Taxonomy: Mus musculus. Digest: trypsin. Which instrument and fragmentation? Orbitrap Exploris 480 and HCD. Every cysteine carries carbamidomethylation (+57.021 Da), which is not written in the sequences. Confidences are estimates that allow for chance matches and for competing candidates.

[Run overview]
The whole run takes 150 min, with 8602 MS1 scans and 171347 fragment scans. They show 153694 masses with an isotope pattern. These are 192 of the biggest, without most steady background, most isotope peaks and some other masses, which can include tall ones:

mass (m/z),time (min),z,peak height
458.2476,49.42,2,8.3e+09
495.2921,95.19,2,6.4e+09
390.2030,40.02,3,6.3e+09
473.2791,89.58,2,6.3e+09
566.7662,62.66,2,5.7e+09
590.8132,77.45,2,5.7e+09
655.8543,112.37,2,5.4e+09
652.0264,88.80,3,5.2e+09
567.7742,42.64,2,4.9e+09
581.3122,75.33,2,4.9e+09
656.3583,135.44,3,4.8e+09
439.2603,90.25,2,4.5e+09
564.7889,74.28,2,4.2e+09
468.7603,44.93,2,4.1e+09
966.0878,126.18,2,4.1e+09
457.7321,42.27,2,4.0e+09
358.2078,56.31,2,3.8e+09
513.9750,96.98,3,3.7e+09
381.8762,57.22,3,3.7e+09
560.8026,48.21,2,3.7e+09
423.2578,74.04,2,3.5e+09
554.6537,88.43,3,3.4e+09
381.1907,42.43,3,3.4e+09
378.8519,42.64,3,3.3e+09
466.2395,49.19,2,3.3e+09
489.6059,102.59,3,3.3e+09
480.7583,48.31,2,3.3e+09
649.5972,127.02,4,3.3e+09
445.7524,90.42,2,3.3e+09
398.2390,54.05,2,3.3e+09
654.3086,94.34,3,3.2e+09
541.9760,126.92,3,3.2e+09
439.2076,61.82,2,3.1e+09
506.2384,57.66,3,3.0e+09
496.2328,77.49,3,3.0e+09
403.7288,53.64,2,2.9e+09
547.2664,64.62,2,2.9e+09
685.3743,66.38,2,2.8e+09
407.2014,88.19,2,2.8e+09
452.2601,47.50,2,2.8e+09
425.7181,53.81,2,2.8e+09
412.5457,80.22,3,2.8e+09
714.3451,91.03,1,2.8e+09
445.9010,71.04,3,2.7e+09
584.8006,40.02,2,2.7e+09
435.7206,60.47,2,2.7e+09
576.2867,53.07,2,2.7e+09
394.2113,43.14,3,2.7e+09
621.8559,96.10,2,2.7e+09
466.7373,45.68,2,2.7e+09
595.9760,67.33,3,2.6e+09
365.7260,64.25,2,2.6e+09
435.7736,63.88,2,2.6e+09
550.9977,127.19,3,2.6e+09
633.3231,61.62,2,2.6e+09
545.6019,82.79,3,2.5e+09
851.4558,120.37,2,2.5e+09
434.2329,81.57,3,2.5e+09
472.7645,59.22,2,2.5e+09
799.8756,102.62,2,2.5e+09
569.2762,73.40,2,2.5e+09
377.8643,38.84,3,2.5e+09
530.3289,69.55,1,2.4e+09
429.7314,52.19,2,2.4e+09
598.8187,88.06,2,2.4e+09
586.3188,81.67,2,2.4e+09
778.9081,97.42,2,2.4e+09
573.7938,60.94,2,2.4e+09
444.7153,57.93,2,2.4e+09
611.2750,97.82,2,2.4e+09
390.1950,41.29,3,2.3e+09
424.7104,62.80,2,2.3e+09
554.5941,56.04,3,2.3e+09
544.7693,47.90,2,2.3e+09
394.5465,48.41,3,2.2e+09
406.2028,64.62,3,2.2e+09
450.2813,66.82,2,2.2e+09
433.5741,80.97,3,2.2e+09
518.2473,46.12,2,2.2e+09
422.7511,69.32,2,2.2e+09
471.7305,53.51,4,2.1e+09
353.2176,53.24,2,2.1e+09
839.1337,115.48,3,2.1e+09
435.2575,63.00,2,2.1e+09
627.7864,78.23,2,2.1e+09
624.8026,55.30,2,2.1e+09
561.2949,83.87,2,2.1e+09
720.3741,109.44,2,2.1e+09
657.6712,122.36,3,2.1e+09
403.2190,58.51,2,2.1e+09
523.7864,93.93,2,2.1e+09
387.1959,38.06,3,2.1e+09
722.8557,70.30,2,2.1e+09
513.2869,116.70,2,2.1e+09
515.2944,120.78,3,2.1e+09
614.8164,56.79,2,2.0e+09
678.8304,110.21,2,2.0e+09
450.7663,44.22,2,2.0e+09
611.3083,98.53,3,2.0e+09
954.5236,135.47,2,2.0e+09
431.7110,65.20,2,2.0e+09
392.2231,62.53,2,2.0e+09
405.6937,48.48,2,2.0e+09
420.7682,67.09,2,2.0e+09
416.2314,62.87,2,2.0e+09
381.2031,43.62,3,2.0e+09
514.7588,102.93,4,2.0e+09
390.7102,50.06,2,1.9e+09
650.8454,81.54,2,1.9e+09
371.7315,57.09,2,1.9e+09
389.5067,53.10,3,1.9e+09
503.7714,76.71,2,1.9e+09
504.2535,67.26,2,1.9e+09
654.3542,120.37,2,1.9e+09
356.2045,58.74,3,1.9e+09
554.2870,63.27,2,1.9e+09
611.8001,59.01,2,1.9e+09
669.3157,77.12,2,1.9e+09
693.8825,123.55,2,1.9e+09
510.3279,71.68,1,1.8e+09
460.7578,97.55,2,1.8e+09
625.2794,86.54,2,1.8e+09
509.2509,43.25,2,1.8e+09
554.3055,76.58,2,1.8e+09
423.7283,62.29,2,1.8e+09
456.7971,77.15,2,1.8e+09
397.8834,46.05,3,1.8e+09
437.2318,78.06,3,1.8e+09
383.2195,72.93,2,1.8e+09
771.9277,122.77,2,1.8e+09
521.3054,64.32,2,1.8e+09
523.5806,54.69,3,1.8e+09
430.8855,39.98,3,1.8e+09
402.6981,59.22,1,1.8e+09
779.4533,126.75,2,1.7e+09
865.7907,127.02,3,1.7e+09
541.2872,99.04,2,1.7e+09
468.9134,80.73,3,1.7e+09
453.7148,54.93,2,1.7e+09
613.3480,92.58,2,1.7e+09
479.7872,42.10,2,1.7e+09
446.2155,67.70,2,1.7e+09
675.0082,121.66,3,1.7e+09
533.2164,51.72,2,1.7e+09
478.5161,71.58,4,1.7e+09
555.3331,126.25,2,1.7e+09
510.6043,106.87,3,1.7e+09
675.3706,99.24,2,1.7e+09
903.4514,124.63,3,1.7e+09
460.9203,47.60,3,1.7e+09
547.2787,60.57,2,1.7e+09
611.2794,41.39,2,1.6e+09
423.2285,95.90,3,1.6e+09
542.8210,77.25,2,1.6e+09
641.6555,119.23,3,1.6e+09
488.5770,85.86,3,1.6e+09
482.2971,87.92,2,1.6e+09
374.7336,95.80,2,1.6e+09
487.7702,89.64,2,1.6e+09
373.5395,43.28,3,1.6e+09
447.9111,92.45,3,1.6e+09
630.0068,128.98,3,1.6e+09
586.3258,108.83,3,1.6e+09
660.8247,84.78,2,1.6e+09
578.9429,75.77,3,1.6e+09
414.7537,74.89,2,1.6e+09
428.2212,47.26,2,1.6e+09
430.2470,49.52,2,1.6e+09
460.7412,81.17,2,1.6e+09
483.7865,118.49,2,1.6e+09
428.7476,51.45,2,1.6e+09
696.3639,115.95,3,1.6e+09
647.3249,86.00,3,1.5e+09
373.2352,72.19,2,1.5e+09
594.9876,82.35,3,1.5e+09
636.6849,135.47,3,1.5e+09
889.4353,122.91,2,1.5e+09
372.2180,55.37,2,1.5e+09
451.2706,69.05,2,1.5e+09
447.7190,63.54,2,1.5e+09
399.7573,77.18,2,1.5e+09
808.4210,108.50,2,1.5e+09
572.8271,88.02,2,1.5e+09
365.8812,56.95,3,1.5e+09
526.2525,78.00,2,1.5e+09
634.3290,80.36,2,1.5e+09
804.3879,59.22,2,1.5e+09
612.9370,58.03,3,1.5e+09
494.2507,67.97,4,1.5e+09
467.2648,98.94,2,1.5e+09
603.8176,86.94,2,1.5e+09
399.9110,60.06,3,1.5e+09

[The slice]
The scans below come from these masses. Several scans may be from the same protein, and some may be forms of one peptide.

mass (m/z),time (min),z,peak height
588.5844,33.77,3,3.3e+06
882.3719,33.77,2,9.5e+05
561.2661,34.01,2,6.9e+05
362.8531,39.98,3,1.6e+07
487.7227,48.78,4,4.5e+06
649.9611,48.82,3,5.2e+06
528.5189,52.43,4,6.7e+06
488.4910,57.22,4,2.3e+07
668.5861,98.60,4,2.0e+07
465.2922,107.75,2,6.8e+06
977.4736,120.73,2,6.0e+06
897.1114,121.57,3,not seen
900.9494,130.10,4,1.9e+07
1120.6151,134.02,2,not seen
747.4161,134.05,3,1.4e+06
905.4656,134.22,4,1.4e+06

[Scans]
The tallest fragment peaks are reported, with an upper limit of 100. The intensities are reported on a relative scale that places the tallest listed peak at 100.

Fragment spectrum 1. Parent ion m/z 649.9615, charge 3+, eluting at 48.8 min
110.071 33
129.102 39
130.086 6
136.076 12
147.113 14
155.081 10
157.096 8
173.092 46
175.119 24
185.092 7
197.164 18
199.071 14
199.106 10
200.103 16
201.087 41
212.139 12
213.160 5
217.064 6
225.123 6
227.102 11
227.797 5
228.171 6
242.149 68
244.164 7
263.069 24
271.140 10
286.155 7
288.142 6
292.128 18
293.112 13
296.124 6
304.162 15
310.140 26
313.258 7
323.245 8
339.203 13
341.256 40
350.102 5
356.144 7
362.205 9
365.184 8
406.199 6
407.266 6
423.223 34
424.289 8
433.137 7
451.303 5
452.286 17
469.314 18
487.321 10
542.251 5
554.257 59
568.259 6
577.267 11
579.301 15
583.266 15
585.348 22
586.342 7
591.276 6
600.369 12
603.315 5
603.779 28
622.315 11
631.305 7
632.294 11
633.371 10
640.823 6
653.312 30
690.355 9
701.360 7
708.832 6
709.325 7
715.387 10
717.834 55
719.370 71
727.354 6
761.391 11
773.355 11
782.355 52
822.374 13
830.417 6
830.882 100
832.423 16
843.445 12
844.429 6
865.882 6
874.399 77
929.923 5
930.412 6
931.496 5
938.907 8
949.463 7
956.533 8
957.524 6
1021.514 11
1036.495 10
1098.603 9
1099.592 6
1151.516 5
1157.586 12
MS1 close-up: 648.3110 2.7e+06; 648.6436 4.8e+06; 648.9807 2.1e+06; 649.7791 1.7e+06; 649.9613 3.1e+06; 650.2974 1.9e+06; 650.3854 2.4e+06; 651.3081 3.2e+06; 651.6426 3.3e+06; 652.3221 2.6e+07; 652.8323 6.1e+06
First choice: AESPEEVACRKEEEER [0.99]
Protein: E3 ubiquitin-protein ligase HUWE1 (Huwe1, Q7TMY8)
Peaks accounted for:
- y13++, 830.882
- y14++, 874.399
- y13+++, 554.257
- y11++, 717.834
- y12++, 782.355
- a2, 173.092
- b2, 201.087
- y10++, 653.312
- y9++, 603.779
- y1, 175.119
- y2, 304.162
- y14+++, 583.266
- y13-NH3++, 822.374
- y12-H2O++, 773.355
- int(PEE), 356.144
- y11-NH3++, 709.325
- y11-H2O++, 708.832
- y8++, 568.259
- y14-NH3++, 865.882
- y15-NH3++, 930.412

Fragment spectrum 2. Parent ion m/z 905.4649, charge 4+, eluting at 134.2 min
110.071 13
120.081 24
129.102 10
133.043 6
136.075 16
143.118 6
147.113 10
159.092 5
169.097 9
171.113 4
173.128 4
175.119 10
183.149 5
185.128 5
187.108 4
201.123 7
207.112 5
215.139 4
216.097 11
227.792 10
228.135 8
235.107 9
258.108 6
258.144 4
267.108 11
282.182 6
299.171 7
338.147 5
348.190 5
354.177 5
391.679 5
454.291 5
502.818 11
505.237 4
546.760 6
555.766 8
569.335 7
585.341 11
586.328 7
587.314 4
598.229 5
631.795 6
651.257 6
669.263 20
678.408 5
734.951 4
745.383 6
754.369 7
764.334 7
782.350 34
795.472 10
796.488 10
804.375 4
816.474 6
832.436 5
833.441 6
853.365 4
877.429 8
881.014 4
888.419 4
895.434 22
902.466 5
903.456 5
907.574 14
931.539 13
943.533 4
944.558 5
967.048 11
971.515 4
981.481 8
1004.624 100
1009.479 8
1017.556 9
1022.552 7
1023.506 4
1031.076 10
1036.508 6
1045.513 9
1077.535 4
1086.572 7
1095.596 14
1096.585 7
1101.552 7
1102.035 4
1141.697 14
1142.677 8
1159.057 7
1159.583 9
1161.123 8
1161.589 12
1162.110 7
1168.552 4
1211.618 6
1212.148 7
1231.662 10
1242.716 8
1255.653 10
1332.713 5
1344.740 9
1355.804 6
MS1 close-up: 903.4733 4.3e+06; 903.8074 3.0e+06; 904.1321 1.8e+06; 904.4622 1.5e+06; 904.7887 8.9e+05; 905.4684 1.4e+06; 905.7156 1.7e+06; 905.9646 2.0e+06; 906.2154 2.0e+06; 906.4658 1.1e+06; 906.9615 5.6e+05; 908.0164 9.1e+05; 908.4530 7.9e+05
First choice: EHAMEALLNTSTMEQATEYLLTHPPPIIGGVVR [0.99]
Protein: E3 ubiquitin-protein ligase HUWE1 (Huwe1, Q7TMY8)
Peaks accounted for:
- y10, 1004.624
- b7, 782.350
- b8, 895.434
- b6, 669.263
- immonium Y, 136.075
- y20++, 1095.596
- y9, 907.574
- y11, 1141.697
- y17++, 931.539
- immonium H, 110.071
- y10++, 502.818
- y18++, 967.048
- int(NT), 216.097
- b2, 267.108
- y1, 175.119
- y19++, 1031.076
- y12, 1242.716
- b9, 1009.479
- int(LN), 228.135
- b8-H2O, 877.429
- a9, 981.481
- b10++, 555.766
- y21++, 1161.123
- b7-H2O, 764.334
- y19-NH3++, 1022.552
- b6-H2O, 651.257
- int(IG-CO), 143.118
- y13, 1355.804
- y15++, 816.474
- int(EQ), 258.108
- b10-H2O++, 546.760
- b3, 338.147
- int(AL), 185.128
- y9++, 454.291
- y13++, 678.408
- b7++, 391.679
- b5, 598.229
- y14++, 734.951
- b9++, 505.237
- int(IG), 171.113
- y16++, 881.014
- int(LT), 215.139

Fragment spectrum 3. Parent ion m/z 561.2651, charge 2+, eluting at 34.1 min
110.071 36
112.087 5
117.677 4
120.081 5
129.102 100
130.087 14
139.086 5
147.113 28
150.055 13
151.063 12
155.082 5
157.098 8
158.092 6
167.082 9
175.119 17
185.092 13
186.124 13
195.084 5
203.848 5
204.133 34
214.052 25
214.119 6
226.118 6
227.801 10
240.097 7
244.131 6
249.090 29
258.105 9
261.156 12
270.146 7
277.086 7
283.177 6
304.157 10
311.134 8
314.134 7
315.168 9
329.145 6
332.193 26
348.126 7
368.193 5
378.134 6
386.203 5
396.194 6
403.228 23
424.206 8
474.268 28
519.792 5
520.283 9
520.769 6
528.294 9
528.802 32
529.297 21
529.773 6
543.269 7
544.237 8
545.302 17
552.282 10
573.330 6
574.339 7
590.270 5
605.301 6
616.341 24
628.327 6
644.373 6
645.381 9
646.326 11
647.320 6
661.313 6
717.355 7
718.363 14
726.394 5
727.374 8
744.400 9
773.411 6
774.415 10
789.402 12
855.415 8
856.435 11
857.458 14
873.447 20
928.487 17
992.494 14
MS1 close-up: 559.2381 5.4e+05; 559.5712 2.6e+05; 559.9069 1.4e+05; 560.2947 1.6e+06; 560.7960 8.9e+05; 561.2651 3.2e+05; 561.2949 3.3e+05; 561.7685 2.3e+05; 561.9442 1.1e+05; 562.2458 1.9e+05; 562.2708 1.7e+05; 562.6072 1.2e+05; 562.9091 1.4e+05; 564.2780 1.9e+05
First choice: TM(+15.99)EQAAAAANK [0.99]
Protein: U2 small nuclear ribonucleoprotein B'' (Snrpb2, Q9CQI7)
Peaks accounted for:
- y1-H2O, 129.102
- b2, 249.090
- y1, 147.113
- y5, 474.268
- y3, 332.193
- y7, 616.341
- y4, 403.228
- y9, 873.447
- y6, 545.302
- y1-NH3, 130.087
- b2-CH4SO, 185.092
- y2, 261.156
- y3-NH3, 315.168
- y8, 744.400
- int(EQA-H2O), 311.134
- y8-NH3, 727.374
- b3-CH4SO, 314.134
- y2-NH3, 244.131
- int(AAA), 214.119
- int(EQA), 329.145
- b3, 378.134
- y4-NH3, 386.203
Likely co-fragmented peptide: KAM(+15.99)EAVAAQGK [z=2] - y2 204.133, y7 644.373, b6 646.326, b7 717.355, y8 773.411

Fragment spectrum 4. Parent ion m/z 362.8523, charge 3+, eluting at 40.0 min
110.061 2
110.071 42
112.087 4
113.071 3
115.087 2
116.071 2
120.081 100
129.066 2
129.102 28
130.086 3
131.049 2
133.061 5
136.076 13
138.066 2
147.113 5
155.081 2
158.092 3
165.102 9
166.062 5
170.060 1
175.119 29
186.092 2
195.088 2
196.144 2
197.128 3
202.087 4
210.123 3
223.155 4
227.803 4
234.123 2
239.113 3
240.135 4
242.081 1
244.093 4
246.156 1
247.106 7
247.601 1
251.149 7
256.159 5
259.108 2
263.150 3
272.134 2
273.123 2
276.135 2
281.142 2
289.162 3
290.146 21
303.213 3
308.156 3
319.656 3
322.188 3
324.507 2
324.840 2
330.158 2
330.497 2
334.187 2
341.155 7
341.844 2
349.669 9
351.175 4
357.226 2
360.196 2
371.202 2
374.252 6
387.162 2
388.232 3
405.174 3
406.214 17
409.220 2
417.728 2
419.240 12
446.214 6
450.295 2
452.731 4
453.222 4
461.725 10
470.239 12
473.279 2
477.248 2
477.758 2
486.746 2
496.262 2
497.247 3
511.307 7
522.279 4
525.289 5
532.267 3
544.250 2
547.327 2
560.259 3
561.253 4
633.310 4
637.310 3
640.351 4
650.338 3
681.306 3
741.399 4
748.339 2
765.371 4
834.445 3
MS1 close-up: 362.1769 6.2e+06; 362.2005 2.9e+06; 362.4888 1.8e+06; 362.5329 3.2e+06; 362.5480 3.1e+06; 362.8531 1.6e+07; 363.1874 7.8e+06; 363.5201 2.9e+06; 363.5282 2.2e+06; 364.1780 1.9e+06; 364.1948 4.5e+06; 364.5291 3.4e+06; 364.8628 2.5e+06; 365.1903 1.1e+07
First choice: FQIHRDDR [0.99]
Protein: E3 ubiquitin-protein ligase HUWE1 (Huwe1, Q7TMY8)
Peaks accounted for:
- immonium F, 120.081
- immonium H, 110.071
- y1, 175.119
- y2, 290.146
- y6++, 406.214
- y7++, 470.239
- y7-NH3++, 461.725
- y5++, 349.669
- int(IH), 251.149
- y5-NH3++, 341.155
- immonium R-NH3, 112.087
- int(IHRD), 522.279
- int(IH-CO), 223.155
- y1-NH3, 158.092
- y3, 405.174
- y5-NH3, 681.306
- b2, 276.135
- y4++, 281.142
- b3-H2O, 371.202
- y2-H2O, 272.134
- y4-NH3, 544.250
- b2-NH3, 259.108
- y2-NH3, 273.123
- y3-H2O, 387.162

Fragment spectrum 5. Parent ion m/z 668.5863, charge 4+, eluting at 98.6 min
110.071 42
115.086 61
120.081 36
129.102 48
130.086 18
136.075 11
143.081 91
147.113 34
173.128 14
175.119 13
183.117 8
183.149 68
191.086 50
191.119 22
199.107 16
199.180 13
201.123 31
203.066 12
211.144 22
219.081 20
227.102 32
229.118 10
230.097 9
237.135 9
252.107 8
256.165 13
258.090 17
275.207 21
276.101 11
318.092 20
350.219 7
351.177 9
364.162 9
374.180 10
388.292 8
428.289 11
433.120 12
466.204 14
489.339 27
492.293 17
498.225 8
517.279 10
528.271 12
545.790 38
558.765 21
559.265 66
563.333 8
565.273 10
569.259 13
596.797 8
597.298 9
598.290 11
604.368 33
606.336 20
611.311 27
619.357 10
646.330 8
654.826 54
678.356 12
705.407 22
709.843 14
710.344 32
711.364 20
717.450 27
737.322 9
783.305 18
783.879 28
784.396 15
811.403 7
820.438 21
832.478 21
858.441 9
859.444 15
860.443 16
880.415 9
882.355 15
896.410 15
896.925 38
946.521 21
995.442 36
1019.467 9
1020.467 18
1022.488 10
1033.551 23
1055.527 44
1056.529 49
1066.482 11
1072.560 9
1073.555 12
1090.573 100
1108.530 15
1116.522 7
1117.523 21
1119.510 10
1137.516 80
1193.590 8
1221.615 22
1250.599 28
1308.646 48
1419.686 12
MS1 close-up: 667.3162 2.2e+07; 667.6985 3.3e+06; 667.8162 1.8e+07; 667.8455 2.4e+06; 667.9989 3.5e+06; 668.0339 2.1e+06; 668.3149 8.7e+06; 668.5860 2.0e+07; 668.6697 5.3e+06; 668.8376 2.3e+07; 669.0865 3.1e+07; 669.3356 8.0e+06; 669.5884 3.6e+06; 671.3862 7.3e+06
First choice: AAIVHNVDSDDLISMGSNDIDTLKK [0.99]
Protein: E3 ubiquitin-protein ligase RNF13 (Rnf13, O54965)
Peaks accounted for:
- y10, 1090.573
- b2, 143.081
- b11, 1137.516
- a2, 115.086
- y12++, 654.826
- int(SM-CO), 191.086
- y1-H2O, 129.102
- y12, 1308.646
- immonium H, 110.071
- y10++, 545.790
- y1, 147.113
- y5, 604.368
- int(IS), 201.123
- b12, 1250.599
- y6, 717.450
- y4, 489.339
- y11++, 611.311
- y9, 1033.551
- b7, 705.407
- y11, 1221.615
- y7, 832.478
- y2, 275.207
- y8, 946.521
- b8, 820.438
- int(SM), 219.081
- b6, 606.336
- y13++, 711.364
- int(DSD), 318.092
- y1-NH3, 130.086
- int(SMG-H2O), 258.090
- b5, 492.293
- int(HNVD), 466.204
- int(IS-CO), 173.128
- b3, 256.165
- b11++, 569.259
- y10-NH3, 1073.555
- int(DSDD), 433.120
- int(DS), 203.066
- int(SMG), 276.101
- y9++, 517.279
- b10, 1022.488
- int(DL), 229.118
- b11-H2O, 1119.510
- y10-H2O, 1072.560
- int(VH), 237.135
- int(VHN), 351.177
- int(HN), 252.107
- y3, 388.292
- int(IVH), 350.219

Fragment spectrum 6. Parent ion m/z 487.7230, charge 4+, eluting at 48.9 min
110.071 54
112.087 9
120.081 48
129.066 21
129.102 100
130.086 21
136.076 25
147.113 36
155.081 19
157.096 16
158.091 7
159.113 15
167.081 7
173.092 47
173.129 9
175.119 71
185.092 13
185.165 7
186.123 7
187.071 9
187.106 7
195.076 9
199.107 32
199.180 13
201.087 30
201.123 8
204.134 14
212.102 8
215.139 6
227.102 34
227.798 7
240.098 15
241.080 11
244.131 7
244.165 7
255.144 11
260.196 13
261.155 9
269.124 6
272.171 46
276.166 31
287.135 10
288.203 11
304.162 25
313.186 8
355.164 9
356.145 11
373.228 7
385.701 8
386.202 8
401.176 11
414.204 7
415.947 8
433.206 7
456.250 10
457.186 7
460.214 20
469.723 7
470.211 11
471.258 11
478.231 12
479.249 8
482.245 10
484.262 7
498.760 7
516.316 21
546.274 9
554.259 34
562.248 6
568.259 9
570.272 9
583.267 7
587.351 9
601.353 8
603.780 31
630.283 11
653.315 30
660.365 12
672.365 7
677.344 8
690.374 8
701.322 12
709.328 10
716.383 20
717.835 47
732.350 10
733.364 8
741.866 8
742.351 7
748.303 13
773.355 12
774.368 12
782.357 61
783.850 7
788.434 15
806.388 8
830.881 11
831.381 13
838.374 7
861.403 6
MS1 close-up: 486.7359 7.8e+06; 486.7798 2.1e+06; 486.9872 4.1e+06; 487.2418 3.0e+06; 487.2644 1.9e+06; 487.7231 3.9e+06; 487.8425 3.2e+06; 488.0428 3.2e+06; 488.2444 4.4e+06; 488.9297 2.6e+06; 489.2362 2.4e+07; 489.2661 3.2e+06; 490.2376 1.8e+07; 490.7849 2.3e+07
Same neutral mass as scan 1, at another charge and at about the same time. The peaks in common include that scan's y8++, y9++, y10++, y11++, y12++, y13++, y13+++ and y14+++.
First choice: AESPEEVACRKEEEER [0.99]
Protein: E3 ubiquitin-protein ligase HUWE1 (Huwe1, Q7TMY8)
Peaks accounted for:
- y1, 175.119
- y12++, 782.357
- y11++, 717.835
- a2, 173.092
- y13+++, 554.259
- y9++, 603.780
- b2, 201.087
- y10++, 653.315
- y2, 304.162
- y13++ isotope, 831.381
- y12-H2O++, 773.355
- int(PEE), 356.145
- y13++, 830.881
- y11-NH3++, 709.328
- y2-NH3, 287.135
- immonium R-NH3, 112.087
- y8++, 568.259
- y13++++, 415.947
- y1-NH3, 158.091
- y14+++, 583.267
- y3, 433.206
- y4, 562.248

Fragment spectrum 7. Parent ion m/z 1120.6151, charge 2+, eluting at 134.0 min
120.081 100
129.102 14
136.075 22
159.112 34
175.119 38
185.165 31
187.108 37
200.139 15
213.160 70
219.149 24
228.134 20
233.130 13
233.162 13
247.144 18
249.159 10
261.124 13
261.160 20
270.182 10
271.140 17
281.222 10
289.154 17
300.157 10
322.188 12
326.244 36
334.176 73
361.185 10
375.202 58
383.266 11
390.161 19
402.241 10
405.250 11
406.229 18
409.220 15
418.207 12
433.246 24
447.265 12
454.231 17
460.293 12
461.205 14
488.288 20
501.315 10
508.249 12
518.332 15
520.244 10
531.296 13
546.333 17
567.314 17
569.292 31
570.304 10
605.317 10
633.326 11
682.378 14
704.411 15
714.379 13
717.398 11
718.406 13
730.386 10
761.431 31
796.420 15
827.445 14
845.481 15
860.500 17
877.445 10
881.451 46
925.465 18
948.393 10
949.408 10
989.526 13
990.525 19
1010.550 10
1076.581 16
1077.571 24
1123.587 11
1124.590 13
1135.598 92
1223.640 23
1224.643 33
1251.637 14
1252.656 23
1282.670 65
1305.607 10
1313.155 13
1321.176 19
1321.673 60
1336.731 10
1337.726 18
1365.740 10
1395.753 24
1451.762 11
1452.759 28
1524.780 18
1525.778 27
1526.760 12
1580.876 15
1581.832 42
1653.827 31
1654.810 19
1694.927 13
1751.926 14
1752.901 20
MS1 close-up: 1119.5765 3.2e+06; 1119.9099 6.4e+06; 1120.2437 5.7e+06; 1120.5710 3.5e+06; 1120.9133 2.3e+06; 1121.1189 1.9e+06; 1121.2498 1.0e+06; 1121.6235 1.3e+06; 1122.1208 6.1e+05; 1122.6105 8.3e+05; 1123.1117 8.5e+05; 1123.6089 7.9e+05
First choice: VLLYGLGEIFPIENIYSATK [0.99]
Protein: Protein phosphatase EYA3 (Eya3, P97480)
Peaks accounted for:
- immonium F, 120.081
- y10, 1135.598
- int(LYG), 334.176
- b2, 213.160
- y11, 1282.670
- y14, 1581.832
- b3, 326.244
- y5, 569.292
- a2, 185.165
- y13 isotope, 1525.778
- y12, 1395.753
- immonium Y, 136.075
- int(GLG), 228.134
- y8, 925.465
- y4, 406.229
- y13, 1524.780
- b5, 546.333
- int(PIENI), 567.314
- int(PIEN), 454.231
- b8, 845.481
- y7, 796.420
- a5, 518.332
- y1-H2O, 129.102
- y16, 1751.926
- y6, 682.378
- y11-NH3++, 633.326
- int(ENIY), 520.244
- int(LGE), 300.157

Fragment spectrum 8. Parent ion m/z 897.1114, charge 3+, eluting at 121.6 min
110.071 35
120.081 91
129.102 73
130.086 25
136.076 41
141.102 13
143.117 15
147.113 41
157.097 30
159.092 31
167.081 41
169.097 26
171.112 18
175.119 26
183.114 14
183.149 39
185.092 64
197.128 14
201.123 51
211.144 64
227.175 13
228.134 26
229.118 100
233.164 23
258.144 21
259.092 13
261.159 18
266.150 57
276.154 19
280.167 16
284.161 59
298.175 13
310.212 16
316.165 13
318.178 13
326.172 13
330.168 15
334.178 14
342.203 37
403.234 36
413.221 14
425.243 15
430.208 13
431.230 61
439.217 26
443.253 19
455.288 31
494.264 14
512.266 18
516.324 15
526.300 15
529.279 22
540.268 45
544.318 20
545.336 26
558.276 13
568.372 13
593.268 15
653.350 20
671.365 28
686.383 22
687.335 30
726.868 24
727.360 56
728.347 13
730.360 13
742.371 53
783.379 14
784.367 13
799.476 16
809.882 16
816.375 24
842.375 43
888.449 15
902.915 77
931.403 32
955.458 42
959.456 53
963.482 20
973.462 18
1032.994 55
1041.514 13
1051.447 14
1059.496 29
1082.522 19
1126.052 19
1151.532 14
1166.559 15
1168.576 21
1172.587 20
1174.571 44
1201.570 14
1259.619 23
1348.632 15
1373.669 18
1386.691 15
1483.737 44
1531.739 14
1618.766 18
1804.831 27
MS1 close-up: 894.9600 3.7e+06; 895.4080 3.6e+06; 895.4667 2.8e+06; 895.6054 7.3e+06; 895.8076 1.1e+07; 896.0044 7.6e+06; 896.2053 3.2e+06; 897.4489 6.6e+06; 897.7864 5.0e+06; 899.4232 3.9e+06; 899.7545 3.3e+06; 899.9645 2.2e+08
First choice: IDIPSVFIGESSANSLKDEFTYEK [0.99]
Protein: E3 ubiquitin-protein ligase RNF13 (Rnf13, O54965)
Peaks accounted for:
- b2, 229.118
- immonium F, 120.081
- y16++, 902.915
- y1-H2O, 129.102
- int(PSVF), 431.230
- int(PSV), 284.161
- int(PSV-H2O), 266.150
- y18++, 1032.994
- y17++, 959.456
- a2, 201.123
- y4, 540.268
- y21++, 1174.571
- immonium Y, 136.076
- y1, 147.113
- b3, 342.203
- y7, 931.403
- y5, 687.335
- y8, 1059.496
- y16, 1804.831
- y3, 439.217
- y1-NH3, 130.086
- y6, 816.375
- y10, 1259.619
- y2-H2O, 258.144
- y9, 1172.587
- y2, 276.154
- y19++, 1082.522
- b21++, 1126.052
- y11, 1373.669
- y14, 1618.766
- int(IPS-H2O), 280.167
- y14++, 809.882
- int(SVF), 334.178
- y21+++, 783.379
- y13, 1531.739
- int(IPS), 298.175
- int(DIP), 326.172
- int(SVF-H2O), 316.165

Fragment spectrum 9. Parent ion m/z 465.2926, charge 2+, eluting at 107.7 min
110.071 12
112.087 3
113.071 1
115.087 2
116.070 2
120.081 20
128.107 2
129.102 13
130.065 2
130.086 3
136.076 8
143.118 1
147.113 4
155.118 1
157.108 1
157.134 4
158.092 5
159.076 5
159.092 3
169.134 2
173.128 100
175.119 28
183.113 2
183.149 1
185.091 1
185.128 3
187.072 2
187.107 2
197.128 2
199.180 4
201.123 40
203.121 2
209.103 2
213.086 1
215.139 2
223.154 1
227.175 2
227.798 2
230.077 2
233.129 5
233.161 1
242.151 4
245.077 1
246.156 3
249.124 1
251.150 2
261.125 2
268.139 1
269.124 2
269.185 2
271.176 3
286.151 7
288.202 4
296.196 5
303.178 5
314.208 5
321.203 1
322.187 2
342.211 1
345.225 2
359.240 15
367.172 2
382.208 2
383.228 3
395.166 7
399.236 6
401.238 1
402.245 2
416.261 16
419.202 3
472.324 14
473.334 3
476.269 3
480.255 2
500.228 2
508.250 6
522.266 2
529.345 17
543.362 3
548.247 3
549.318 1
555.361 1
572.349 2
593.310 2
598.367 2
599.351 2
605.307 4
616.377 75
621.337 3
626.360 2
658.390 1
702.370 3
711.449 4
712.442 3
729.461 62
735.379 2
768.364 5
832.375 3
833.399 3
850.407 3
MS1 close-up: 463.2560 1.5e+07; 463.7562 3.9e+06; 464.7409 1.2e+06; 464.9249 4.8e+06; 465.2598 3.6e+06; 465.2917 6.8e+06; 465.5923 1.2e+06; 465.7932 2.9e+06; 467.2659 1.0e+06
First choice: SLLSILQR [0.95]
Protein: E3 ubiquitin-protein ligase HUWE1 (Huwe1, Q7TMY8) (or a close relative)
Peaks accounted for:
- a2, 173.128
- y5, 616.377
- y6, 729.461
- b2, 201.123
- y1, 175.119
- y4, 529.345
- y3, 416.261
- y2-NH3, 286.151
- y3-NH3, 399.236
- b3, 314.208
- b3-H2O, 296.196
- y2, 303.178
- y1-NH3, 158.092
- y6-H2O, 711.449
- int(LQ), 242.151
- int(LL-CO), 199.180
- b4-H2O, 383.228
- immonium R-NH3, 112.087
- y5-NH3, 599.351
- y5-H2O, 598.367
- int(LL), 227.175
- b2-H2O, 183.113
- y1-H2O, 157.108
- b4, 401.238
Likely co-fragmented peptide: DAAHLLNDALAIR [z=3] - b2 187.072, y2 288.202, y3 359.240, b4 395.166, y4 472.324, b5 508.250, y5 543.362, b6 621.337, y6 658.390, b7 735.379, b8 850.407

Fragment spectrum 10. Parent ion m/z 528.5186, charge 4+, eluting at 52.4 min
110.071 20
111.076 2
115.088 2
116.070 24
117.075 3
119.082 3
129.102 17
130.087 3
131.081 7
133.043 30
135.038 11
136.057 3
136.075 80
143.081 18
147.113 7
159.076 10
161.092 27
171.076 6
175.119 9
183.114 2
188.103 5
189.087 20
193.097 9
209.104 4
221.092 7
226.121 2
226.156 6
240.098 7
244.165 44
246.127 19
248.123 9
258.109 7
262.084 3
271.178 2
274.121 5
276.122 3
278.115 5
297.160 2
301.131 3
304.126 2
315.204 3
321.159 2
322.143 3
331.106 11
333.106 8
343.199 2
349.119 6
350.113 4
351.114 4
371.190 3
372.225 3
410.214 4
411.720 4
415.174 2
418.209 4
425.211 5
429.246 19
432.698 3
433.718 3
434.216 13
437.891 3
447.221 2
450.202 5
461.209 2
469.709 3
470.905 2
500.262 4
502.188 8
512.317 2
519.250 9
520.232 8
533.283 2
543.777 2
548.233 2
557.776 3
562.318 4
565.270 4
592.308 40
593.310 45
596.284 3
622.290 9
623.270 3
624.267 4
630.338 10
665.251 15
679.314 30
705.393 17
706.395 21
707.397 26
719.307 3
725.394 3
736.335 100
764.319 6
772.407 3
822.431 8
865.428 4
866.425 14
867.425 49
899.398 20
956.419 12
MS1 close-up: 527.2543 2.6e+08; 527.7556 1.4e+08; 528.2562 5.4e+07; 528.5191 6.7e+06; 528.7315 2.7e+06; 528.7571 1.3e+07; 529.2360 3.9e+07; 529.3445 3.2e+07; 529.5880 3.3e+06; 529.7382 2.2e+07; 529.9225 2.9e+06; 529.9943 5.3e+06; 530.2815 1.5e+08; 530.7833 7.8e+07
First choice: HASSGSTVHIHPQAAPVVCR [0.90]
Protein: E3 ubiquitin-protein ligase HUWE1 (Huwe1, Q7TMY8)
Peaks accounted for:
- immonium C(cam), 133.043
- immonium H, 110.071
- y3, 434.216
- y5, 630.338
- y1, 175.119
- b2, 209.104
- b9++, 432.698
- y7, 772.407
- b11++, 557.776
- y4, 533.283
- b14+++, 470.905
- immonium H isotope, 111.076
- b13+++, 447.221
Likely co-fragmented peptide: STCIYGGAPK [z=2] - y1 147.113, b2 189.087, y2 244.165, y3 315.204, b3 349.119, y4 372.225, y5 429.246, y6 592.308, y7 705.393, y8 865.428

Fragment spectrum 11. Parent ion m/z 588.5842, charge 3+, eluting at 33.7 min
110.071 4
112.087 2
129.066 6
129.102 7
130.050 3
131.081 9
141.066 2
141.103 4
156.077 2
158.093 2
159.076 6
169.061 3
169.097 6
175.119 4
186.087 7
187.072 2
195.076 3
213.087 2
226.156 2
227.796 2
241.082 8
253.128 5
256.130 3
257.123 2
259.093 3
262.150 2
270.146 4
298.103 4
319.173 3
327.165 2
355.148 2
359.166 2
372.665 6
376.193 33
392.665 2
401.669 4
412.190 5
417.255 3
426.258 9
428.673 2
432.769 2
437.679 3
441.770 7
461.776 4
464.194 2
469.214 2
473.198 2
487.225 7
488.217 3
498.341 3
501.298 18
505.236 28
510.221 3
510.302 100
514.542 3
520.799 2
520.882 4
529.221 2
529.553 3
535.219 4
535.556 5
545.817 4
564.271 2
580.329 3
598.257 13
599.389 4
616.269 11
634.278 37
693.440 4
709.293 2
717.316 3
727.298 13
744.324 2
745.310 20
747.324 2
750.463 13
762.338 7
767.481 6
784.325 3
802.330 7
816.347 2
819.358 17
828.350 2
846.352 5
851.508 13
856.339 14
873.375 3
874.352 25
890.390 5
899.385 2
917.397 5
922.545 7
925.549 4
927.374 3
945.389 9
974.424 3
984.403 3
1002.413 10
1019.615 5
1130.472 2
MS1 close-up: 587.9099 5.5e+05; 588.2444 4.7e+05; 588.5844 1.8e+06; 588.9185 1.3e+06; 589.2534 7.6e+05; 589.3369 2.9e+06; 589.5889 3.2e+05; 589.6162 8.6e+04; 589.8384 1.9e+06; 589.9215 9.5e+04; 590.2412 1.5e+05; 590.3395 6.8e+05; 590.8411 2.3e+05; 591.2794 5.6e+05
First choice: EGSRGEEEAGQEEGGSR [0.99]
Protein: E3 ubiquitin-protein ligase HUWE1 (Huwe1, Q7TMY8)
Peaks accounted for:
- y6, 634.278
- y4, 376.193
- y5, 505.236
- b8, 874.352
- b7, 745.310
- y8, 819.358
- b8-H2O, 856.339
- b7-H2O, 727.298
- b6-H2O, 598.257
- b6, 616.269
- b10, 1002.413
- b9, 945.389
- int(EE-H2O), 241.082
- y8-NH3, 802.330
- int(GQ), 186.087
- y7, 762.338
- b5, 487.225
- y7-H2O++, 372.665
- int(AG), 129.066
- a2, 159.076
- a8, 846.352
- y9, 890.390
- b4-H2O, 412.190
- a9, 917.397
- y1, 175.119
- y8-NH3++, 401.669
- y3, 319.173
- b9-H2O, 927.374
- b8++, 437.679
- int(EE), 259.093
- b10-H2O, 984.403
- y9-NH3, 873.375
- b2-H2O, 169.061
- y10++, 510.221
- a7, 717.316
- b11, 1130.472
- b9++, 473.198
- y1-NH3, 158.093
- b5-H2O, 469.214
- y4-NH3, 359.166
- y2, 262.150
- b2, 187.072
- b9-H2O++, 464.194
- y7-H2O, 744.324
- b8-H2O++, 428.673
- int(AGQ), 257.123
- immonium R-NH3, 112.087

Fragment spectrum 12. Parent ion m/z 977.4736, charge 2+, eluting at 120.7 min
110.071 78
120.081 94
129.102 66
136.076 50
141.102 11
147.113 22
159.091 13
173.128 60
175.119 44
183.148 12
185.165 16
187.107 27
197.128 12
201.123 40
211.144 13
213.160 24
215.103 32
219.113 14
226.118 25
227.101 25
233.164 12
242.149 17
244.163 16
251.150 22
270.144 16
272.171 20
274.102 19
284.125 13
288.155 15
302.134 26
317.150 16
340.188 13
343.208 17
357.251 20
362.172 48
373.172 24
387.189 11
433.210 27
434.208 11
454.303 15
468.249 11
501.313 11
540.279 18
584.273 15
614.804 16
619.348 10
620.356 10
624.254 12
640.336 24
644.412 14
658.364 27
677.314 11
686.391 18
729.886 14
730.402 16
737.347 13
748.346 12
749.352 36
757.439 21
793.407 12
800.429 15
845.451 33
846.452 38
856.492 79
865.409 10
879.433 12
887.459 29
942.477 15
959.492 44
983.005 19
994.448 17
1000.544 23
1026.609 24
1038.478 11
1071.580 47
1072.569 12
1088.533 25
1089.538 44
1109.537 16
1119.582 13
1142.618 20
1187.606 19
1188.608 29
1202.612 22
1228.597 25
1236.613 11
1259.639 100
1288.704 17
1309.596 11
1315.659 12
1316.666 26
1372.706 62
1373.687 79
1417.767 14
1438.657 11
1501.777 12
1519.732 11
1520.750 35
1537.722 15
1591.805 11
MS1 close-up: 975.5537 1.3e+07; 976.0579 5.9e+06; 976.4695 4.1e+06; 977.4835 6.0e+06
First choice: YGMTEIGMALSNPLTEAR [0.99]
Protein: Malonate--CoA ligase ACSF3, mitochondrial (Acsf3, Q3URE1)
Peaks accounted for:
- y12, 1259.639
- y13, 1372.706
- immonium Y, 136.076
- y10, 1071.580
- y1, 175.119
- y8, 887.459
- y9, 1000.544
- y11, 1202.612
- y6, 686.391
- y7, 800.429
- y15-NH3++, 793.407
- y14, 1501.777

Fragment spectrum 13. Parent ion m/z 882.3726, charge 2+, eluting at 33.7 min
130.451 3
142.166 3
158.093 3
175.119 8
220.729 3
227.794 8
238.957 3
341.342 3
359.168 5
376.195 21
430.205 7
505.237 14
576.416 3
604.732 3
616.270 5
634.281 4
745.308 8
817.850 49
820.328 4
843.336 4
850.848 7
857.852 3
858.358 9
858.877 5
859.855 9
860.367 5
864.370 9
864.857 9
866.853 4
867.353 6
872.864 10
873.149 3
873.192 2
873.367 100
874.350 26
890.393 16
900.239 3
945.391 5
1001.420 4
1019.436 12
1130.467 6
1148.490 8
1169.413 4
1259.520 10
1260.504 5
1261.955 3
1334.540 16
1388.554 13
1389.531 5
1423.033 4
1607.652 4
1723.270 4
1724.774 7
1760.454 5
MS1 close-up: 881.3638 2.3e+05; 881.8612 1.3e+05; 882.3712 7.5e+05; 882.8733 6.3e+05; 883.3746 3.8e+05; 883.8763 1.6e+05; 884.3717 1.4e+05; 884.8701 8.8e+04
The same neutral mass as scan 11, in a different charge state and at about the same time. The peaks in common include that scan's b8, b9, b11, y1, y4, y5, y6 and y9.
First choice: EGSRGEEEAGQEEGGSR [0.99]
Protein: E3 ubiquitin-protein ligase HUWE1 (Huwe1, Q7TMY8)
Peaks accounted for:
- p-H2O++, 873.367
- y16++, 817.850
- b8, 874.350
- y4, 376.195
- y9, 890.393
- y13, 1334.540
- y5, 505.237
- b13, 1388.554
- y10, 1019.436
- b12, 1259.520
- b7, 745.308
- y11, 1148.490
- y1, 175.119
- b4, 430.205
- b11, 1130.467
- b9, 945.391
- b6, 616.270
- y12-NH3, 1260.504
- y4-NH3, 359.168
- y6, 634.281
- y10-H2O, 1001.420
- y1-NH3, 158.093

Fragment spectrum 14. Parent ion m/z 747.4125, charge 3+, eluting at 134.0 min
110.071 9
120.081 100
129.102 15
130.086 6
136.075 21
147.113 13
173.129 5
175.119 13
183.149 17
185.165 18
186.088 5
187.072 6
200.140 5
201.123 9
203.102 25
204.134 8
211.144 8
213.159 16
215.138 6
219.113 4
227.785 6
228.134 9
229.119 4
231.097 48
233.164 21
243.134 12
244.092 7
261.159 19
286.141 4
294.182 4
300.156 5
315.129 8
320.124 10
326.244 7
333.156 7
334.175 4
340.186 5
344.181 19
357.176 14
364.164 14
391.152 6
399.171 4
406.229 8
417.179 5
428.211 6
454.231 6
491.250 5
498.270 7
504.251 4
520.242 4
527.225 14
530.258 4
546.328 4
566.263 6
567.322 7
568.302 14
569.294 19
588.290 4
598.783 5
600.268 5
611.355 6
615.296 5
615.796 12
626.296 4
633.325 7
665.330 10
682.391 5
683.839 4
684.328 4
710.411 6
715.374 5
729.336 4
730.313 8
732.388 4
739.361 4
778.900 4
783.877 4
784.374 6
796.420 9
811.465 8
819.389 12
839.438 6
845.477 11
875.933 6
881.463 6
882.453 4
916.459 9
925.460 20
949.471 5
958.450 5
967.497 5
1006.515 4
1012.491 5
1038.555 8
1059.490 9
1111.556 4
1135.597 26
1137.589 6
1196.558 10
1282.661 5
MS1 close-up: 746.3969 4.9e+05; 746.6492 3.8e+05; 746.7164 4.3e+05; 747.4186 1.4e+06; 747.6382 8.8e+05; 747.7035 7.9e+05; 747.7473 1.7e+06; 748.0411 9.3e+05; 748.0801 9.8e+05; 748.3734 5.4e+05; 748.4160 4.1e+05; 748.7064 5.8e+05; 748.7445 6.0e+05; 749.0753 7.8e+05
The same neutral mass as scan 7, in a different charge state and at about the same time. Recurring here: scan 7's b5, b8, y4, y5, y7, y8, y10 and y11.
First choice: VLLYGLGEIFPIENIYSATK [0.99]
Protein: Protein phosphatase EYA3 (Eya3, P97480)
Peaks accounted for:
- immonium F, 120.081
- y10, 1135.597
- immonium Y, 136.075
- y8, 925.460
- y5, 569.294
- a2, 185.165
- b2, 213.159
- y1-H2O, 129.102
- int(IEN), 357.176
- y10++, 568.302
- y1, 147.113
- b8, 845.477
- y7, 796.420
- int(GLG), 228.134
- y4, 406.229
- y9, 1038.555
- b3, 326.244
- y11-NH3++, 633.325
- y1-NH3, 130.086
- y8-H2O++, 454.231
- y15-NH3++, 839.438
- int(LGE), 300.156
- y11, 1282.661
- int(PIE), 340.186
- int(LYG), 334.175
- int(ENIY), 520.242
- b5, 546.328
Likely co-fragmented peptide: TELFIAAEGIHTGQFVYCGK [z=3] - y2 204.134, b2 231.097, b3 344.181, y3 364.164, b4 491.250, y4 527.225, y5 626.296, y8 958.450, y9 1059.490, y10 1196.558

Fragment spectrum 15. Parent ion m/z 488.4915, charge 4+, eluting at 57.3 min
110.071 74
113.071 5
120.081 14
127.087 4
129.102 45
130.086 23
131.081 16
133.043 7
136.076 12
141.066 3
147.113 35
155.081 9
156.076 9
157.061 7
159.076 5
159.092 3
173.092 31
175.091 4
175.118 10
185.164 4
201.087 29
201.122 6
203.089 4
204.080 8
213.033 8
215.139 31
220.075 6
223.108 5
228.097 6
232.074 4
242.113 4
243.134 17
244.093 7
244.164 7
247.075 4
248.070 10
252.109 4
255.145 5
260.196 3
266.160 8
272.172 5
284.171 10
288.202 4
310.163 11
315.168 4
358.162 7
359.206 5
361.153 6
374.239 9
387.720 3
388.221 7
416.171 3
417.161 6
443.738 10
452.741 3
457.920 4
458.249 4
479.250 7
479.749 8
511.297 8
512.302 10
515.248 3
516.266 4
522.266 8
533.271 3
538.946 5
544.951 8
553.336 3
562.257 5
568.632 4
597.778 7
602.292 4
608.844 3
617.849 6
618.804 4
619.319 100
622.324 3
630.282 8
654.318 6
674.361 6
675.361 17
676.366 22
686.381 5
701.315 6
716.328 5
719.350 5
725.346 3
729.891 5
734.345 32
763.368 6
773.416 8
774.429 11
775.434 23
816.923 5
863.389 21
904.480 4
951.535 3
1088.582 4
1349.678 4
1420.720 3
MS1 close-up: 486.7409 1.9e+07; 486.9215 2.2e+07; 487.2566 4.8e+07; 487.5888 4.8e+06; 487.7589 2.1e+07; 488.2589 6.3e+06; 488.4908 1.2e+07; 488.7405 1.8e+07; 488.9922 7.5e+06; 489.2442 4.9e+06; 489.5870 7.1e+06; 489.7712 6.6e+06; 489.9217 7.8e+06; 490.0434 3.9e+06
First choice: SCASSSHENRPLDLLHK [0.99]
Protein: E3 ubiquitin-protein ligase HUWE1 (Huwe1, Q7TMY8)
Peaks accounted for:
- immonium H, 110.071
- y1-H2O, 129.102
- y1, 147.113
- y1-NH3, 130.086
- y2, 284.171
- b2, 248.070
- y13++, 773.416
- y14+++, 544.951
- y2-H2O, 266.160
- immonium C(cam), 133.043
- a2, 220.075
- y10++, 617.849
- y12++, 729.891
- y11++, 686.381
- y14++, 816.923
- y15+++, 568.632
- y11+++, 457.920
- b16+++, 602.292
- y9++, 553.336
- y10-H2O++, 608.844

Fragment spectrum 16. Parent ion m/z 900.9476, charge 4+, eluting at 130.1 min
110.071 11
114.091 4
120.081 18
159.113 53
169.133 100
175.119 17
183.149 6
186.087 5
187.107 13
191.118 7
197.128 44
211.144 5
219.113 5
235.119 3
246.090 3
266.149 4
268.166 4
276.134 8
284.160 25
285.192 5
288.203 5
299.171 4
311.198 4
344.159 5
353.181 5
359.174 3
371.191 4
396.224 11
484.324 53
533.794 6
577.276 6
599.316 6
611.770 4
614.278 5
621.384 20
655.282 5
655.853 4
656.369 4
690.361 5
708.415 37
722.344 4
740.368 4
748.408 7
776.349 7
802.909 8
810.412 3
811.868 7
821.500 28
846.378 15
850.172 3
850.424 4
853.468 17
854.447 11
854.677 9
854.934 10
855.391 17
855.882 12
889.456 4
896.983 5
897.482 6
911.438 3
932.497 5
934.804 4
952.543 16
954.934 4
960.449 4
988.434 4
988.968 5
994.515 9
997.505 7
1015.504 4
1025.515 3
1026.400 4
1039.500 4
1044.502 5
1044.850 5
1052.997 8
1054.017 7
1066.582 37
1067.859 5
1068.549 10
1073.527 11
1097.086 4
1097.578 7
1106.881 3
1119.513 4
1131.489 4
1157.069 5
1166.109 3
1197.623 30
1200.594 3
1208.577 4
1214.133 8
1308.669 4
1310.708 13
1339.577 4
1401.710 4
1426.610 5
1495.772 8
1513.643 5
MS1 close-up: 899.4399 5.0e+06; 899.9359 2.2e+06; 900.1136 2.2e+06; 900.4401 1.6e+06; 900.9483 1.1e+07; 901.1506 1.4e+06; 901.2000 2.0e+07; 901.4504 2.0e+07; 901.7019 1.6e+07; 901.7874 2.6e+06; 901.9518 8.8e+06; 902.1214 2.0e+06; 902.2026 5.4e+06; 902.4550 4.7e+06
First choice: SVPVSSGGEGETSPHSLEASPLGQLMNMLSHPVIR [0.99]
Protein: E3 ubiquitin-protein ligase HUWE1 (Huwe1, Q7TMY8)
Peaks accounted for:
- int(VP-CO), 169.133
- a2, 159.113
- y4, 484.324
- int(VP), 197.128
- y6, 708.415
- y9, 1066.582
- y10, 1197.623
- y7, 821.500
- b3, 284.160
- y5, 621.384
- y15++, 853.468
- y1, 175.119
- y8, 952.543
- b2, 187.107
- y11, 1310.708
- y31+++, 1073.527
- int(PLGQ), 396.224
- immonium H, 110.071
- y22++, 1214.133
- y20++ isotope, 1097.578
- y10++, 599.316
- int(PL-CO), 183.149
- y16++ isotope, 897.482
- y9++, 533.794
- y17++, 932.497
- int(GQ), 186.087
- y16++, 896.983
- int(PL), 211.144
- y2, 288.203
- b3-H2O, 266.149
- y11++, 655.853
- int(PVSS), 371.191
- y5++, 311.198
- y20++, 1097.086
- y29+++, 1015.504
- int(LGQ), 299.171
- int(PLG), 268.166
- int(LMN), 359.174
- int(MN), 246.090
- int(PH), 235.119

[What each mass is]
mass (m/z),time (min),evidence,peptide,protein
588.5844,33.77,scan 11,EGSRGEEEAGQEEGGSR,Huwe1
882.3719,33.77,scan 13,EGSRGEEEAGQEEGGSR,Huwe1
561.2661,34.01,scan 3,TM(+15.99)EQAAAAANK,Snrpb2
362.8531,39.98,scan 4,FQIHRDDR,Huwe1
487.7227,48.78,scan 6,AESPEEVACRKEEEER,Huwe1
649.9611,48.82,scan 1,AESPEEVACRKEEEER,Huwe1
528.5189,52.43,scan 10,HASSGSTVHIHPQAAPVVCR,Huwe1
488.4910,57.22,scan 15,SCASSSHENRPLDLLHK,Huwe1
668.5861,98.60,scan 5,AAIVHNVDSDDLISMGSNDIDTLKK,Rnf13
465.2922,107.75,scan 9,SLLSILQR,Huwe1 (or a close relative)
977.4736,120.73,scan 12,YGMTEIGMALSNPLTEAR,Acsf3
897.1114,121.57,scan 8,IDIPSVFIGESSANSLKDEFTYEK,Rnf13
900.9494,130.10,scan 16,SVPVSSGGEGETSPHSLEASPLGQLMNMLSHPVIR,Huwe1
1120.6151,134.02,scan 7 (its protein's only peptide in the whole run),VLLYGLGEIFPIENIYSATK,Eya3 (rests on one peptide)
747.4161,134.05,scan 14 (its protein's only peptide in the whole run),VLLYGLGEIFPIENIYSATK,Eya3 (rests on one peptide)
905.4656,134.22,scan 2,EHAMEALLNTSTMEQATEYLLTHPPPIIGGVVR,Huwe1

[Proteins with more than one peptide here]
- Scans 1, 2, 4, 6, 9, 10, 11, 13, 15 and 16: 8 peptides of E3 ubiquitin-protein ligase HUWE1 (Huwe1, Q7TMY8). These scans cover residues 1296-1312, 1333-1365, 1393-1408, 3225-3232, 3258-3274, 3315-3334, 3411-3445 and 4326-4333 of its 4377 residues. 1 of the peptides could also come from a close relative.
- Scans 5 and 8: 2 peptides of E3 ubiquitin-protein ligase RNF13 (Rnf13, O54965). These scans cover residues 118-166 of its 381 residues.